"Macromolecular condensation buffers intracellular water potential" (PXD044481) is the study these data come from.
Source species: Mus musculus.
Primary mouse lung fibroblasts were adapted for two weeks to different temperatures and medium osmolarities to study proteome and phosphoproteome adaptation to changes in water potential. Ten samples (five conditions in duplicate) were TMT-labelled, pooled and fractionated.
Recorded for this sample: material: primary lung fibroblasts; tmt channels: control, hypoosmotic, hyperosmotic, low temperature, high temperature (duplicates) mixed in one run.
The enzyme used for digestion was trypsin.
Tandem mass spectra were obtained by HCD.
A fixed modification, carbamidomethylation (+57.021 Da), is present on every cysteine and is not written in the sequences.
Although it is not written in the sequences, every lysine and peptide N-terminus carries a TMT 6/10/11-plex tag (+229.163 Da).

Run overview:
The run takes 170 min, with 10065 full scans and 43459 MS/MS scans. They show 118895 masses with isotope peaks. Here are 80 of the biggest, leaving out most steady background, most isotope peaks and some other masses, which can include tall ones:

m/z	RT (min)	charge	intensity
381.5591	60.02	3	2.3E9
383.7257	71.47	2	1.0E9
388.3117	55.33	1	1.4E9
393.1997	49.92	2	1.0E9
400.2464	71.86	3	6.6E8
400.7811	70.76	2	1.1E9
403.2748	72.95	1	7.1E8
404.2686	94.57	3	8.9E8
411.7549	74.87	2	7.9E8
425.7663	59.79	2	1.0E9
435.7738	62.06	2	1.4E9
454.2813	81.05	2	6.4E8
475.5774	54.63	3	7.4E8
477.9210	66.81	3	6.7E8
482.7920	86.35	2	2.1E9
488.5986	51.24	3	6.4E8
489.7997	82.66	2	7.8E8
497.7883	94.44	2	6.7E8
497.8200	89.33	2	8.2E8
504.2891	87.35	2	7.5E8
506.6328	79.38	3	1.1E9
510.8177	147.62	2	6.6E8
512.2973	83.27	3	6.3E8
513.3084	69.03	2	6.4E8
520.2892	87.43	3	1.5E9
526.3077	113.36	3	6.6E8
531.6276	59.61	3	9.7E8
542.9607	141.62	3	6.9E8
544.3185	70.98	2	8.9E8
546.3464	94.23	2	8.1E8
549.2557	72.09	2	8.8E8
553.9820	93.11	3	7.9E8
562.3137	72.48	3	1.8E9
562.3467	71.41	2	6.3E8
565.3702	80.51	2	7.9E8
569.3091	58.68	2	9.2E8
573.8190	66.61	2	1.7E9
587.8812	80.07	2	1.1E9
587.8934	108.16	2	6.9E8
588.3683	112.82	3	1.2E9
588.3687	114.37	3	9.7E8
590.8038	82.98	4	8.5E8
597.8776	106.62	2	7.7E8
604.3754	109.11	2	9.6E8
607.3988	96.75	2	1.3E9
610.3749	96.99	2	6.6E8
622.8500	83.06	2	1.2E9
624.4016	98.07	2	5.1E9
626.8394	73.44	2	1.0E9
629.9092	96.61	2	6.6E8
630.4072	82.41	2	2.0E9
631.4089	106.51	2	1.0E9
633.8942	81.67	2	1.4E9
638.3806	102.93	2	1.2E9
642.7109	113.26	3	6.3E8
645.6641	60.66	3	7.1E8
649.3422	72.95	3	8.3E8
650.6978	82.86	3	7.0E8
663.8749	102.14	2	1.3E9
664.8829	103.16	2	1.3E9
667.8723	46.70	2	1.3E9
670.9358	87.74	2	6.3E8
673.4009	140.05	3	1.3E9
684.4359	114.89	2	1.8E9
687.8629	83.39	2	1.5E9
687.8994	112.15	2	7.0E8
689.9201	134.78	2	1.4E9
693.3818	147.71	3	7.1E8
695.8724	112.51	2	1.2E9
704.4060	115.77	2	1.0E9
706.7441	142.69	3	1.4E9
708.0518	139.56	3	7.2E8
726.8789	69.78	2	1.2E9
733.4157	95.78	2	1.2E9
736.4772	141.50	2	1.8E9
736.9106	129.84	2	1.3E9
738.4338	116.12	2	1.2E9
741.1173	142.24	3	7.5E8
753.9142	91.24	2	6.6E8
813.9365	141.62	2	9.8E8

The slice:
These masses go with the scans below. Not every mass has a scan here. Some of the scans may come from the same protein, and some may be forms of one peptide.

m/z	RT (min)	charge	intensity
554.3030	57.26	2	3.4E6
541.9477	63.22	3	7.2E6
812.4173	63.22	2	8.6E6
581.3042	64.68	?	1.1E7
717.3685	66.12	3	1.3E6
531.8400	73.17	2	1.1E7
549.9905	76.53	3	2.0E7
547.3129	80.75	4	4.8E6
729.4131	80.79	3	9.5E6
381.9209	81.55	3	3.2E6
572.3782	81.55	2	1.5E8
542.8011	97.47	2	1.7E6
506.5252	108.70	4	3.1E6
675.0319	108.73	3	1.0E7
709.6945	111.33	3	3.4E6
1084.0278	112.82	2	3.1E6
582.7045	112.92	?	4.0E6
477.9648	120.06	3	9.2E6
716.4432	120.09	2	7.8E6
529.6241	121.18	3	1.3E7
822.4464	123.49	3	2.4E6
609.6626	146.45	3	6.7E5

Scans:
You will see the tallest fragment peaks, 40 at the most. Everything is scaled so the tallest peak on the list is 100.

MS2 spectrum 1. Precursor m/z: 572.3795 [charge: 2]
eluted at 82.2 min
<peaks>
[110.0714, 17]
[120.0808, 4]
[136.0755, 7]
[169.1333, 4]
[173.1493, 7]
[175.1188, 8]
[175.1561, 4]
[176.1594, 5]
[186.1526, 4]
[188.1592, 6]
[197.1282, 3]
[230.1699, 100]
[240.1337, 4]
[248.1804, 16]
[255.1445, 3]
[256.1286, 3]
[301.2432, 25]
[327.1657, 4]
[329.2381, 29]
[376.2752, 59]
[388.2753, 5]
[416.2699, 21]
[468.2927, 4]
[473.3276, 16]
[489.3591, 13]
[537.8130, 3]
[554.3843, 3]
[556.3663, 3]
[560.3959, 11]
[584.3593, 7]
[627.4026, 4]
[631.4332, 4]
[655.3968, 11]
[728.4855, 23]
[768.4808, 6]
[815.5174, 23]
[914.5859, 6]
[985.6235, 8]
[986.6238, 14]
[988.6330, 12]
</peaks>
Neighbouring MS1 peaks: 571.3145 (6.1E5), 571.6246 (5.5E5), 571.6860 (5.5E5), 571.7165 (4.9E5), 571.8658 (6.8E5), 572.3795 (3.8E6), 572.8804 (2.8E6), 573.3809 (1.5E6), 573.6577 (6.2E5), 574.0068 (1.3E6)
Matched peaks: 376.2752 y1, 489.3591 y2, 560.3959 y3, 631.4332 y4, 728.4855 y5, 815.5174 y6, 329.2381 b1, 416.2699 b2, 584.3593 b4, 655.3968 b5, 768.4808 b6, 301.2432 a1, 388.2753 a2, 556.3663 a4, 627.4026 a5, 240.1337 internal PAA, 256.1286 internal SPA, 327.1657 internal SPAA, 230.1699 intact tag
Suggested sequence: VSPAALK (high)
From: Pyrroline-5-carboxylate reductase 2 (Pycr2, Q922Q4)

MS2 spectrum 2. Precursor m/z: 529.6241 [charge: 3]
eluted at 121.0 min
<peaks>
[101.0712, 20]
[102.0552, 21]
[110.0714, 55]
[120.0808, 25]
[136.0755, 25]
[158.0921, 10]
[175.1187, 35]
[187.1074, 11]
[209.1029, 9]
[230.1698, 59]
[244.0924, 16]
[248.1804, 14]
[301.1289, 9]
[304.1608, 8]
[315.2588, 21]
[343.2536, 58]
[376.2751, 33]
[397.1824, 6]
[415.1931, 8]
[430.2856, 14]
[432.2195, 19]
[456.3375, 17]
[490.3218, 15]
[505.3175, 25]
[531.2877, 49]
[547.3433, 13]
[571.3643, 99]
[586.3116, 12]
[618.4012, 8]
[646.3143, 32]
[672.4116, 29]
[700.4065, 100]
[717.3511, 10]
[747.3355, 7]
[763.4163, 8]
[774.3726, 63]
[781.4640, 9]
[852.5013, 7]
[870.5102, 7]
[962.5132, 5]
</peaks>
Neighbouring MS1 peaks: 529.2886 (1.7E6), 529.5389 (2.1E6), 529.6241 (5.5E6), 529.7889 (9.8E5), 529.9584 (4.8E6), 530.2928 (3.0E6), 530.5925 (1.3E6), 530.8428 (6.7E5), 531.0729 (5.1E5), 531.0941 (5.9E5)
Matched peaks: 175.1187 y1, 304.1608 y2, 432.2195 y3, 531.2877 y4, 646.3143 y5, 717.3511 y6, 774.3726 y7, 343.2536 b1, 456.3375 b2, 571.3643 b3, 700.4065 b4, 870.5102 b6, 158.0921 y1-NH3, 415.1931 y3-NH3, 852.5013 b6-H2O, 315.2588 a1, 672.4116 a4, 244.0924 internal GAD, 101.0712 imm(Q), 102.0552 imm(E), 230.1698 intact tag
Suggested sequence: ILDEIGADVQER (high)
From: Pyrroline-5-carboxylate reductase 2 (Pycr2, Q922Q4)

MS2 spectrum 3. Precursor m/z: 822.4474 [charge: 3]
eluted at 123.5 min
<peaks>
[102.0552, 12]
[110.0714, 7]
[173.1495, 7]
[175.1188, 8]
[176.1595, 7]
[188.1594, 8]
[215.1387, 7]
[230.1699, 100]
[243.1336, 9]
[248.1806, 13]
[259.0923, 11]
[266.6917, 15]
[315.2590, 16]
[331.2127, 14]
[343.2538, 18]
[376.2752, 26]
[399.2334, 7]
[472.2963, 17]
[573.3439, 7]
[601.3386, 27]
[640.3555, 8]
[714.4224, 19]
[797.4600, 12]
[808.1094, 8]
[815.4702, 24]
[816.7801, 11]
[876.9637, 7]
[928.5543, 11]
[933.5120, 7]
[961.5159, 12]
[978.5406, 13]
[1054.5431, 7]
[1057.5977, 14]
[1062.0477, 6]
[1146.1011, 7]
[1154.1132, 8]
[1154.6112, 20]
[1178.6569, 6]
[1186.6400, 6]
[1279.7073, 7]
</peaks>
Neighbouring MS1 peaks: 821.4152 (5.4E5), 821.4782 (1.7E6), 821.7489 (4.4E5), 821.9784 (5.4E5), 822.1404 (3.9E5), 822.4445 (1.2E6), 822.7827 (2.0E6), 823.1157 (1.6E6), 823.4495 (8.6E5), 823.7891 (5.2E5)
Matched peaks: 376.2752 y1, 266.6917 y2^2+, 331.2127 y3^2+, 978.5406 y6, 1178.6569 y8, 1279.7073 y9, 640.3555 y9^2+, 1062.0477 y16^2+, 343.2538 b1, 472.2963 b2, 601.3386 b3, 714.4224 b4, 815.4702 b5, 928.5543 b6, 1057.5977 b7, 1186.6400 b8, 961.5159 y6-NH3, 797.4600 b5-H2O, 315.2590 a1, 573.3439 a3, 816.7801 precursor-NH3^3+, 215.1387 internal LT, 243.1336 internal EL, 259.0923 internal EE, 102.0552 imm(E), 230.1699 intact tag
Suggested sequence: LEELTLEETSISTEERK (high)
From: N-alpha-acetyltransferase 25, NatB auxiliary subunit (Naa25, Q8BWZ3)

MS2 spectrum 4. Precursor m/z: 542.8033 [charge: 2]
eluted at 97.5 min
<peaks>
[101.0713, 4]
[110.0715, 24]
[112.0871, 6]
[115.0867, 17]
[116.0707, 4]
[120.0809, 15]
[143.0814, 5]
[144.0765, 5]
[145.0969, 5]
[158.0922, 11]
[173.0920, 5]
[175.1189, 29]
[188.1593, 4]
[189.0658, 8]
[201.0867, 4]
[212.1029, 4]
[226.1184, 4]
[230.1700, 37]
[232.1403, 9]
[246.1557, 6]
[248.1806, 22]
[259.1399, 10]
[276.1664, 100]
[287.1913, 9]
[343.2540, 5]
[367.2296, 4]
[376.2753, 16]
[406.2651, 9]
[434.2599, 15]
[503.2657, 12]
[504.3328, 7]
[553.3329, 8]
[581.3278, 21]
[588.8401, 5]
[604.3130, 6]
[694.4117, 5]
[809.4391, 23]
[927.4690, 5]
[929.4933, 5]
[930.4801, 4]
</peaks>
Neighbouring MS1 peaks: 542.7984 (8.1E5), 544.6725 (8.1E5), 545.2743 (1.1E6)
Matched peaks: 175.1189 y1, 276.1664 y2, 287.1913 b1, 434.2599 b2, 581.3278 b3, 694.4117 b4, 809.4391 b5, 158.0922 y1-NH3, 259.1399 y2-NH3, 406.2651 a2, 553.3329 a3, 112.0871 imm(R-NH3), 120.0809 imm(F), 230.1700 intact tag
Suggested sequence: GFFIDTR (fairly high)
From: DIS3-like exonuclease 1 (Dis3l, Q8C0S1)

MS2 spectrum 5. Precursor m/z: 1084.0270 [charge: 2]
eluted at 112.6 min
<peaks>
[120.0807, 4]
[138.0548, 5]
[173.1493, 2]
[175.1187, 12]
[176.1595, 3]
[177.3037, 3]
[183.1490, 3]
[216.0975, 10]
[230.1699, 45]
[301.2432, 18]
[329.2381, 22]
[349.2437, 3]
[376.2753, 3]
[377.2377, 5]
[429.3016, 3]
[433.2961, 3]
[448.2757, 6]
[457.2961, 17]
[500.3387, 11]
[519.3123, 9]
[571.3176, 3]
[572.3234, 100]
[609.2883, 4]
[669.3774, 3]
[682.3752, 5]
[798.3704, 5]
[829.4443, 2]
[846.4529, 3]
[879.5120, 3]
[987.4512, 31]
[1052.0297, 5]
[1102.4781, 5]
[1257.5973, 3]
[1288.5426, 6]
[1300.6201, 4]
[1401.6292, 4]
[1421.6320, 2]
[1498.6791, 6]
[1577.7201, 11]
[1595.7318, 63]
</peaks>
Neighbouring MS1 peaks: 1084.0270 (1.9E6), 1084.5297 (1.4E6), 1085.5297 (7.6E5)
Matched peaks: 175.1187 y1, 987.4512 y9, 1102.4781 y10, 1288.5426 y12, 1401.6292 y13, 1498.6791 y14, 1595.7318 y15, 798.3704 y15^2+, 329.2381 b1, 457.2961 b2, 572.3234 b3, 669.3774 b4, 879.5120 b6, 1577.7201 y15-H2O, 301.2432 a1, 429.3016 a2, 609.2883 internal PPLGED, 120.0807 imm(F), 230.1699 intact tag
Suggested sequence: VQDPPLGEDGSSAFFSER (high)
From: Supervillin (Svil, Q8K4L3)

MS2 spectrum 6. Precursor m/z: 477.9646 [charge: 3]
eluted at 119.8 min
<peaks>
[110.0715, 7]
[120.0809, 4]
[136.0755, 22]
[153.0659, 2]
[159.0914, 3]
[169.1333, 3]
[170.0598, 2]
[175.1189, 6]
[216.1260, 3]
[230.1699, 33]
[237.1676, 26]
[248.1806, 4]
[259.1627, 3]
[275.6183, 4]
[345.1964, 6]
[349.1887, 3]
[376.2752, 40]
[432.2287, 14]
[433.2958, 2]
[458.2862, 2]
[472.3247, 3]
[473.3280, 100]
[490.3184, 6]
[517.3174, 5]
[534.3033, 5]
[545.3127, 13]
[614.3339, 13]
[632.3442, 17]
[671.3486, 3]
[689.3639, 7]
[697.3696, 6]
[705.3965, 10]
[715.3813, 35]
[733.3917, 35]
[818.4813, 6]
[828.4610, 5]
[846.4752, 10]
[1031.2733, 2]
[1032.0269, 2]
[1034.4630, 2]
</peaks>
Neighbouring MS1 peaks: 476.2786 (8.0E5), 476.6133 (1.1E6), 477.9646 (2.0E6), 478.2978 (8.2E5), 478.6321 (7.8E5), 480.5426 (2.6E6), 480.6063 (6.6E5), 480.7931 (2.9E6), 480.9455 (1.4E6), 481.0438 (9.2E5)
Matched peaks: 376.2752 y1, 473.3280 y2, 237.1676 y2^2+, 345.1964 b1, 432.2287 b2, 545.3127 b3, 632.3442 b4, 733.3917 b5, 846.4752 b6, 614.3339 b4-H2O, 715.3813 b5-H2O, 828.4610 b6-H2O, 517.3174 a3, 705.3965 a5, 818.4813 a6, 230.1699 intact tag
Suggested sequence: DSLSTLIPK (high)
From: Ankyrin repeat domain 50 (Ankrd50, F7BE84)

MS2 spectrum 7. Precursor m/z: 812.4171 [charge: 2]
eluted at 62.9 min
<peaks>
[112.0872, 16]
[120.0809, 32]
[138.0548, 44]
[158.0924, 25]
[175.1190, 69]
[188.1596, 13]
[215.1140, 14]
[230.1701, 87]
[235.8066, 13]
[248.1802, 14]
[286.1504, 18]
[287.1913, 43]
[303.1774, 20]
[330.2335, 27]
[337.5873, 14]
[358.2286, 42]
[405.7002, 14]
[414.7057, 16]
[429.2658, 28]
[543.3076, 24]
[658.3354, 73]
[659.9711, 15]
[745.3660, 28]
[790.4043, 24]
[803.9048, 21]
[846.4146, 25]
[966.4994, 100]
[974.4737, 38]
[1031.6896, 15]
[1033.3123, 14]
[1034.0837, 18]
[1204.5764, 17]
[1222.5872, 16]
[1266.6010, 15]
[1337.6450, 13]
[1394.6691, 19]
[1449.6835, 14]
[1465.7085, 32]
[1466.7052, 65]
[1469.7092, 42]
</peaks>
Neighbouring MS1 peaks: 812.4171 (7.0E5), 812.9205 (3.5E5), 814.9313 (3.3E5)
Matched peaks: 175.1190 y1, 303.1774 y3, 966.4994 y9, 1266.6010 y12, 1337.6450 y13, 287.1913 b1, 358.2286 b2, 429.2658 b3, 543.3076 b4, 658.3354 b5, 745.3660 b6, 846.4146 b7, 974.4737 b8, 1222.5872 b10, 158.0924 y1-NH3, 215.1140 y2-NH3, 286.1504 y3-NH3, 1204.5764 b10-H2O, 330.2335 a2, 803.9048 precursor-NH3^2+, 112.0872 imm(R-NH3), 120.0809 imm(F), 230.1701 intact tag
Suggested sequence: GAANDSTQFTVAGR (high)
From: Supervillin (Svil, Q8K4L3)

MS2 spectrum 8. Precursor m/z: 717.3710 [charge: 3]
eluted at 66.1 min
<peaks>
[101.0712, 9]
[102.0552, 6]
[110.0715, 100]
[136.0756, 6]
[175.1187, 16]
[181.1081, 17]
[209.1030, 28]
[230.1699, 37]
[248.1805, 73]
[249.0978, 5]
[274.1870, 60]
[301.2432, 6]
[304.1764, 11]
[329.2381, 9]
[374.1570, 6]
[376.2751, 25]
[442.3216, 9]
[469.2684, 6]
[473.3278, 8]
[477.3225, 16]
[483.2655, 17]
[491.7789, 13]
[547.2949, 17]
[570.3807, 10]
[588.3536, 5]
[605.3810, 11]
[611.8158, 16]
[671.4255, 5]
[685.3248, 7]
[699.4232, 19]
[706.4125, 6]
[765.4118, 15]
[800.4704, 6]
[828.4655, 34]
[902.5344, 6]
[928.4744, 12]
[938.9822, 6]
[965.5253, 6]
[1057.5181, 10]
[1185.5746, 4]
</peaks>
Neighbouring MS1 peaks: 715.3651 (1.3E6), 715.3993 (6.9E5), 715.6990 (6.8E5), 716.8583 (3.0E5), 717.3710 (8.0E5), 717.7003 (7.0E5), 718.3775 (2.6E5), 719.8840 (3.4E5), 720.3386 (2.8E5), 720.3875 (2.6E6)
Matched peaks: 376.2751 y1, 477.3225 y2, 605.3810 y3, 765.4118 y4, 928.4744 y5, 1057.5181 y6, 1185.5746 y7, 329.2381 b1, 442.3216 b2, 570.3807 b3, 699.4232 b4, 828.4655 b5, 965.5253 b6, 483.2655 b6^2+, 547.2949 b7^2+, 611.8158 b8^2+, 588.3536 y3-NH3, 301.2432 a1, 671.4255 a4, 800.4704 a5, 101.0712 imm(Q), 102.0552 imm(E), 110.0715 imm(H), 136.0756 imm(Y), 230.1699 intact tag
Suggested sequence: VIQEEHQEYCQTK (high)
From: DIS3-like exonuclease 1 (Dis3l, Q8C0S1)

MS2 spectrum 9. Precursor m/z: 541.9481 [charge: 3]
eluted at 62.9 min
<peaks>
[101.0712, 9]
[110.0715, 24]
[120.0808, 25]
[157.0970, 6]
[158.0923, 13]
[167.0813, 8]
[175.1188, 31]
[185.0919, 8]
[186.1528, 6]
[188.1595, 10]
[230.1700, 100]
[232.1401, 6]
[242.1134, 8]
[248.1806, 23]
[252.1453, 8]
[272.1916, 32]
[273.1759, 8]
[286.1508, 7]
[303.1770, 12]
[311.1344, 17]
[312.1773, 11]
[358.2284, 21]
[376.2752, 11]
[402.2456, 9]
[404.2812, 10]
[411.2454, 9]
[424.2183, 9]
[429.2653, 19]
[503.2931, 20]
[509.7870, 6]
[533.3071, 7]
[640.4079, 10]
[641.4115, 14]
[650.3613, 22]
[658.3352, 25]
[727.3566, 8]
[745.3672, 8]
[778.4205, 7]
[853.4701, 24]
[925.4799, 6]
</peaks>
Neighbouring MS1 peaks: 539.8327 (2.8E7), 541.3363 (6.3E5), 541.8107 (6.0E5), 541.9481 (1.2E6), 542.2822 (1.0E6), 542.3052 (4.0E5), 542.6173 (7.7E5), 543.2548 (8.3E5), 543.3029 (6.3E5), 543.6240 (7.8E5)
Same neutral mass as scan 7, in a different charge state and at about the same time. Recurring here: that scan's b2, b3, b5, b6, y1 and y3.
Matched peaks: 175.1188 y1, 232.1401 y2, 303.1770 y3, 402.2456 y4, 503.2931 y5, 650.3613 y6, 778.4205 y7, 358.2284 b2, 429.2653 b3, 658.3352 b5, 745.3672 b6, 158.0923 y1-NH3, 286.1508 y3-NH3, 727.3566 b6-H2O, 101.0712 imm(Q), 120.0808 imm(F), 230.1700 intact tag
Suggested sequence: GAANDSTQFTVAGR (high)
From: Supervillin (Svil, Q8K4L3)

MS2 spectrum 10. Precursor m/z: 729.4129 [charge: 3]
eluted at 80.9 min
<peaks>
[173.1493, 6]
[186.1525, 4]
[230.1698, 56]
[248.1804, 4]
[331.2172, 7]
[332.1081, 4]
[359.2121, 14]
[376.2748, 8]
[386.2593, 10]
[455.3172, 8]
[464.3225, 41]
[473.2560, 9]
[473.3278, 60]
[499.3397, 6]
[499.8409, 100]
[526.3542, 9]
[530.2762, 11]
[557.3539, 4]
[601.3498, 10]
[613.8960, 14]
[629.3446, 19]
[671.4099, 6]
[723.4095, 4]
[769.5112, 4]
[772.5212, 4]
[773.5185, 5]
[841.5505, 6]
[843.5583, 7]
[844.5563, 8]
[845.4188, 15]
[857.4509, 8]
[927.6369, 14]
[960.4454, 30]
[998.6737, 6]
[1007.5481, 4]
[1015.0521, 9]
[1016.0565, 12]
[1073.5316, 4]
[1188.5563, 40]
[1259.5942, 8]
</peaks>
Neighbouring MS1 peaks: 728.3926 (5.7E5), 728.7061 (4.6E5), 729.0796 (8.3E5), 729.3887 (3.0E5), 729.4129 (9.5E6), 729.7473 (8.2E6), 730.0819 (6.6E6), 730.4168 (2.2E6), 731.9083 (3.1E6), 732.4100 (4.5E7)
Matched peaks: 376.2748 y1, 473.3278 y2, 927.6369 y4, 464.3225 y4^2+, 998.6737 y5, 499.8409 y5^2+, 557.3539 y6^2+, 613.8960 y7^2+, 671.4099 y8^2+, 359.2121 b1, 473.2560 b2, 530.2762 b3, 629.3446 b4, 845.4188 b6, 960.4454 b7, 1073.5316 b8, 1188.5563 b9, 1259.5942 b10, 857.4509 b12^2+, 455.3172 y2-H2O, 331.2172 a1, 601.3498 a4, 723.4095 precursor-H2O^3+, 332.1081 internal TDD, 526.3542 internal APK, 230.1698 intact tag
Suggested sequence: ENGVTDDLDAPKPK (high)
From: ATP-dependent RNA helicase DDX50 (Ddx50, Q99MJ9)

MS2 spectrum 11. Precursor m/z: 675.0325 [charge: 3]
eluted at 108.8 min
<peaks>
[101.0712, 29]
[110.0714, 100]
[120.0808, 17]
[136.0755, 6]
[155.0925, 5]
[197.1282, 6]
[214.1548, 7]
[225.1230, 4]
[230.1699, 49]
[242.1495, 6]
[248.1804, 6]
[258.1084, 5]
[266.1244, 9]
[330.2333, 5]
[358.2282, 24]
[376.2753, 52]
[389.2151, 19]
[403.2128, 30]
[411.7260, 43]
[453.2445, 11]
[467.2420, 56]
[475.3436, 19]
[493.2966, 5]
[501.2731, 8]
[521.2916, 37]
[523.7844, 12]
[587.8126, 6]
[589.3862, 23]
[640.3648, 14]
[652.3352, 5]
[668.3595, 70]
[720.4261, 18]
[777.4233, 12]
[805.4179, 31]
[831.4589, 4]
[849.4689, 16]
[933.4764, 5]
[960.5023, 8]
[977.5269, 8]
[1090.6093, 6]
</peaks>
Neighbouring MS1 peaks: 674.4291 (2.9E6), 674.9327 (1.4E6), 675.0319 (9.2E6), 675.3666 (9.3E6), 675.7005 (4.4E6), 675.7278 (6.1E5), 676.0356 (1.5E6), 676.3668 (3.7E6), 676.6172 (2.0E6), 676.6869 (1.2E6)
Matched peaks: 376.2753 y1, 475.3436 y2, 589.3862 y3, 720.4261 y4, 849.4689 y5, 977.5269 y6, 1090.6093 y7, 358.2282 b1, 521.2916 b2, 668.3595 b3, 805.4179 b4, 403.2128 b4^2+, 933.4764 b5, 467.2420 b5^2+, 523.7844 b6^2+, 587.8126 b7^2+, 652.3352 b8^2+, 831.4589 y5-H2O, 960.5023 y6-NH3, 330.2333 a1, 493.2966 a2, 640.3648 a3, 777.4233 a4, 214.1548 internal QL-CO, 242.1495 internal QL, 258.1084 internal QE, 266.1244 internal HQ, 101.0712 imm(Q), 110.0714 imm(H), 120.0808 imm(F), 136.0755 imm(Y), 230.1699 intact tag
Suggested sequence: QYFHQLQEMNVK (high)
From: Leucine-rich PPR motif-containing protein, mitochondrial (Lrpprc, Q6PB66)

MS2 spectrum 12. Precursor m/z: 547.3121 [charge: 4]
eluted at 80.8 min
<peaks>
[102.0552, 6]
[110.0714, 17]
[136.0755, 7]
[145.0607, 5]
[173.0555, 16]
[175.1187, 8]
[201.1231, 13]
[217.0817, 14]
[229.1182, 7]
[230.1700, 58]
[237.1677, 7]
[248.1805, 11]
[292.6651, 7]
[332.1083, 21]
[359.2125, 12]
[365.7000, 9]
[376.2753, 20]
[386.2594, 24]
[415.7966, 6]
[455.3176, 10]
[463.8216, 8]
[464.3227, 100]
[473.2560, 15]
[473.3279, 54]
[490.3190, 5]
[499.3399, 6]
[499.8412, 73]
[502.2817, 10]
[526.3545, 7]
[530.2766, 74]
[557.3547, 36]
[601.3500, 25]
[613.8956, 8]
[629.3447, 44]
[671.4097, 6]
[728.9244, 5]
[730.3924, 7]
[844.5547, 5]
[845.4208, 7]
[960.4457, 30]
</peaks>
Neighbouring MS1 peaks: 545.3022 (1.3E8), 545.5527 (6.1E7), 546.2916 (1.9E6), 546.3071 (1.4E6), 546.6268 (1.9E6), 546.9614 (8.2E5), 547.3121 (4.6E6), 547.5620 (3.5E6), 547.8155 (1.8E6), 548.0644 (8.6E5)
The same neutral mass as scan 10, in a different charge state and at about the same time. Shared peaks include that scan's b7, y1, y2, y4^2+, y5^2+, y6^2+, y7^2+ and y8^2+.
Matched peaks: 376.2753 y1, 473.3279 y2, 237.1677 y2^2+, 415.7966 y3^2+, 464.3227 y4^2+, 499.8412 y5^2+, 557.3547 y6^2+, 613.8956 y7^2+, 671.4097 y8^2+, 728.9244 y9^2+, 359.2125 b1, 473.2560 b2, 530.2766 b3, 629.3447 b4, 730.3924 b5, 845.4208 b6, 960.4457 b7, 455.3176 y2-H2O, 502.2817 a3, 601.3500 a4, 201.1231 internal VT, 217.0817 internal TD, 229.1182 internal DL, 332.1083 internal TDD, 526.3545 internal APK, 102.0552 imm(E), 230.1700 intact tag
Suggested sequence: ENGVTDDLDAPKPK (high)
From: ATP-dependent RNA helicase DDX50 (Ddx50, Q99MJ9)

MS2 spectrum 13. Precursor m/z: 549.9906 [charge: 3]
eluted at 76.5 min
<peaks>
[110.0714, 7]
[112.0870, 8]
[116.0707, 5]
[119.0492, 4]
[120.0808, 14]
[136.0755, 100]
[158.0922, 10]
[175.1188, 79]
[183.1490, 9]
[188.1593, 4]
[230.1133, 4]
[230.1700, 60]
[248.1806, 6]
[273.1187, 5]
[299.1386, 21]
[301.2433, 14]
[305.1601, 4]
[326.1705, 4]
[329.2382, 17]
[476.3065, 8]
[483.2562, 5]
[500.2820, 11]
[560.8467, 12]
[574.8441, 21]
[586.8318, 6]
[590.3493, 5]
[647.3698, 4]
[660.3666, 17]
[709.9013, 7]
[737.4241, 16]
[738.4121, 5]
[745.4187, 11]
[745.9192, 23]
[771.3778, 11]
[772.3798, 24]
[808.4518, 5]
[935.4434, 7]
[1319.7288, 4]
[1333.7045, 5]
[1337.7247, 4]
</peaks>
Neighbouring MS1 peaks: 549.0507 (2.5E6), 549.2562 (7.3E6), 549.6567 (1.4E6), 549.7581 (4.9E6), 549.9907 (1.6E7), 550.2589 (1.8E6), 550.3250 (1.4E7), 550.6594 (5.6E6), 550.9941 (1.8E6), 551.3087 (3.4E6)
Matched peaks: 175.1188 y1, 500.2820 y4, 586.8318 y9^2+, 1319.7288 y10, 660.3666 y10^2+, 329.2382 b1, 476.3065 b2, 590.3493 b3, 647.3698 b4, 574.8441 b7^2+, 737.4241 b10^2+, 158.0922 y1-NH3, 273.1187 y2-NH3, 483.2562 y4-NH3, 301.2433 a1, 326.1705 internal PID, 112.0870 imm(R-NH3), 120.0808 imm(F), 230.1700 intact tag
Suggested sequence: VFNGSGKPIDR (high)
From: V-type proton ATPase subunit B, brain isoform (Atp6v1b2, P62814)

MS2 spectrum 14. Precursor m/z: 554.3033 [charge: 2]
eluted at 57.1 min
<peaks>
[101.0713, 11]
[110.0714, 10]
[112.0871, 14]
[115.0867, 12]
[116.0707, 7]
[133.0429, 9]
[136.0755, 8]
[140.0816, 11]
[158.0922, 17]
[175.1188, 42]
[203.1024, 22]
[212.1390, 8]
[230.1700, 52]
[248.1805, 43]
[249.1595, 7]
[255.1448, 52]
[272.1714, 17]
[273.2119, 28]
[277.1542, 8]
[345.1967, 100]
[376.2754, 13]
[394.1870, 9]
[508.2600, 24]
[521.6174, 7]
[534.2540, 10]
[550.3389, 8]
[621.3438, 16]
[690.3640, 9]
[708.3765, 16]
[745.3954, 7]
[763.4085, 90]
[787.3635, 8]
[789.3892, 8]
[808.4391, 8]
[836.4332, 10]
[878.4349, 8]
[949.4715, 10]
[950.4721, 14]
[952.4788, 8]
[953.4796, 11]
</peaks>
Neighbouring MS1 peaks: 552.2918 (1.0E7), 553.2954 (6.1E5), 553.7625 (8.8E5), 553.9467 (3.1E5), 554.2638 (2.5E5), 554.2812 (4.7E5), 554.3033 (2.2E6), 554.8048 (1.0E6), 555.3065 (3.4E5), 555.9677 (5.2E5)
Matched peaks: 175.1188 y1, 272.1714 y2, 763.4085 y6, 345.1967 b1, 508.2600 b2, 621.3438 b3, 708.3765 b4, 836.4332 b5, 158.0922 y1-NH3, 255.1448 y2-NH3, 745.3954 y6-H2O, 690.3640 b4-H2O, 808.4391 a5, 249.1595 internal YL-CO, 277.1542 internal YL, 101.0713 imm(Q), 112.0871 imm(R-NH3), 136.0755 imm(Y), 230.1700 intact tag
Suggested sequence: N(deam)YLSQPR (high)
From: V-type proton ATPase subunit B, brain isoform (Atp6v1b2, P62814)

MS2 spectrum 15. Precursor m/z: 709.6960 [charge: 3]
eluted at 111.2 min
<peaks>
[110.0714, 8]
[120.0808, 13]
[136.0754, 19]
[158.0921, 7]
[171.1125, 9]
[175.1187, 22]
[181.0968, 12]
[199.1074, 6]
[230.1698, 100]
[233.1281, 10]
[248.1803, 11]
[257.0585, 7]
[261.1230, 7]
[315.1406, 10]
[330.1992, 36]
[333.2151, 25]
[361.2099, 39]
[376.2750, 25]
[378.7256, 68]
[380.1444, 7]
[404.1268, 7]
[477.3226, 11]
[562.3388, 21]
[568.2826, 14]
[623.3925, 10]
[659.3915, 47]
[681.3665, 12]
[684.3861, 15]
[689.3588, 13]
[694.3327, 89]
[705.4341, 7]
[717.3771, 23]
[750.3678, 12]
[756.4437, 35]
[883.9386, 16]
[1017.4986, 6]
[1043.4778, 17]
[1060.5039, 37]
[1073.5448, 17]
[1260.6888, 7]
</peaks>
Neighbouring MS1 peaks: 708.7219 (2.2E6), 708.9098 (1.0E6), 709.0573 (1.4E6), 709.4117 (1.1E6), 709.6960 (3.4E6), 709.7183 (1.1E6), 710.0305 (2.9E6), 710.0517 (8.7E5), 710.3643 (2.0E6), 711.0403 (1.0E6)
Matched peaks: 175.1187 y1, 694.3327 y6, 689.3588 y10^2+, 883.9386 y13^2+, 361.2099 b1, 750.3678 b4, 717.3771 b8^2+, 158.0921 y1-NH3, 333.2151 a1, 684.3861 internal PNKD, 120.0808 imm(F), 136.0754 imm(Y), 230.1698 intact tag
Suggested sequence: MPYEPNKDPFSGMR (fairly high)
From: AT-rich interactive domain-containing protein 1B (Arid1b, E9Q4N7)

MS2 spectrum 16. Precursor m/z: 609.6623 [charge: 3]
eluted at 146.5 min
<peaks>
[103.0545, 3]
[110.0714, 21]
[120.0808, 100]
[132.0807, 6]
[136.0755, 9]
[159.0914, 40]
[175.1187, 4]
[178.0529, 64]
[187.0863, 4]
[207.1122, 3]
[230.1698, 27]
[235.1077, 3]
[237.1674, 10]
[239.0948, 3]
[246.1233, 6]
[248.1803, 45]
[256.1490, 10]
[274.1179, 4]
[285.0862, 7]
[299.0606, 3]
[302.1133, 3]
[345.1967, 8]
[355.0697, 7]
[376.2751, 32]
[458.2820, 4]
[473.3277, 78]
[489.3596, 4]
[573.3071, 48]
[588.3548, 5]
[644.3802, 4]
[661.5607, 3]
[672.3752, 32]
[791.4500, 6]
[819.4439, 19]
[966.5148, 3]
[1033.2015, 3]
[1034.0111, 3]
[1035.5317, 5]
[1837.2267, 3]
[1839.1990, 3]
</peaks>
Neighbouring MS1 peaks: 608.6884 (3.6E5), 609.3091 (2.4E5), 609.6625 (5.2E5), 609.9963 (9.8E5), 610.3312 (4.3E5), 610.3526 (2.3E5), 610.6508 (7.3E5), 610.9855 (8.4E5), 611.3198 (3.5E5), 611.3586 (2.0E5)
Matched peaks: 376.2751 y1, 473.3277 y2, 237.1674 y2^2+, 588.3548 y3, 345.1967 b1, 458.2820 b2, 573.3071 b3, 672.3752 b4, 819.4439 b5, 966.5148 b6, 1035.5317 b7-H2O, 644.3802 a4, 791.4500 a5, 207.1122 internal FS-CO, 235.1077 internal FS, 246.1233 internal SW-CO, 274.1179 internal SW, 302.1133 internal WD, 120.0808 imm(F), 159.0914 imm(W), 230.1698 intact tag
Suggested sequence: DLDVFFSWDPK (high)
From: N-alpha-acetyltransferase 25, NatB auxiliary subunit (Naa25, Q8BWZ3)

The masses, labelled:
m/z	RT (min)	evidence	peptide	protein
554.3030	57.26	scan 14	N(deam)YLSQPR	Atp6v1b2
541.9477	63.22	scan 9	GAANDSTQFTVAGR	Svil
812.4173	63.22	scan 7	GAANDSTQFTVAGR	Svil
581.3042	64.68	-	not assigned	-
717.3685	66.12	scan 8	VIQEEHQEYCQTK	Dis3l
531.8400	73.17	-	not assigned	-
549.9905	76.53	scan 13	VFNGSGKPIDR	Atp6v1b2
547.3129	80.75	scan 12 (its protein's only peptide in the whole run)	ENGVTDDLDAPKPK	Ddx50 (rests on one peptide)
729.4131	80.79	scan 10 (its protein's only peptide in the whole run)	ENGVTDDLDAPKPK	Ddx50 (rests on one peptide)
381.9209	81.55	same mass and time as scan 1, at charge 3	VSPAALK	Pycr2
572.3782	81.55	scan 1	VSPAALK	Pycr2
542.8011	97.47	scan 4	GFFIDTR	Dis3l
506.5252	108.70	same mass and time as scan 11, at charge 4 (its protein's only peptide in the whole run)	QYFHQLQEMNVK	Lrpprc (rests on one peptide)
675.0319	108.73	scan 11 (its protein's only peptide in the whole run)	QYFHQLQEMNVK	Lrpprc (rests on one peptide)
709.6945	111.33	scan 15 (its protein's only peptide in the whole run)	MPYEPNKDPFSGMR	Arid1b (rests on one peptide)
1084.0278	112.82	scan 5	VQDPPLGEDGSSAFFSER	Svil
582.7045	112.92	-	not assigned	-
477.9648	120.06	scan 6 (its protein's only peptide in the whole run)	DSLSTLIPK	Ankrd50 (rests on one peptide)
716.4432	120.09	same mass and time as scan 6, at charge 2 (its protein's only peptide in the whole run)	DSLSTLIPK	Ankrd50 (rests on one peptide)
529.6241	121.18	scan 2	ILDEIGADVQER	Pycr2
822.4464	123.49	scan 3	LEELTLEETSISTEERK	Naa25
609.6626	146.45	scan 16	DLDVFFSWDPK	Naa25

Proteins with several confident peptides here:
- Scans 1 and 2: 2 peptides of Pyrroline-5-carboxylate reductase 2 (Pycr2, Q922Q4). These scans cover residues 78-89 and 277-283 of its 320 residues.
- Scans 3 and 16: 2 peptides of N-alpha-acetyltransferase 25, NatB auxiliary subunit (Naa25, Q8BWZ3). These scans cover residues 657-667 and 920-936 of its 972 residues.
- Scans 4 and 8: 2 peptides of DIS3-like exonuclease 1 (Dis3l, Q8C0S1). These scans cover residues 728-734 and 1016-1028 of its 1053 residues.
- Scans 5, 7 and 9: 2 peptides of Supervillin (Svil, Q8K4L3). These scans cover residues 200-217 and 1160-1173 of its 2170 residues.
- Scans 13 and 14: 2 peptides of V-type proton ATPase subunit B, brain isoform (Atp6v1b2, P62814). These scans cover residues 38-44 and 131-141 of its 511 residues.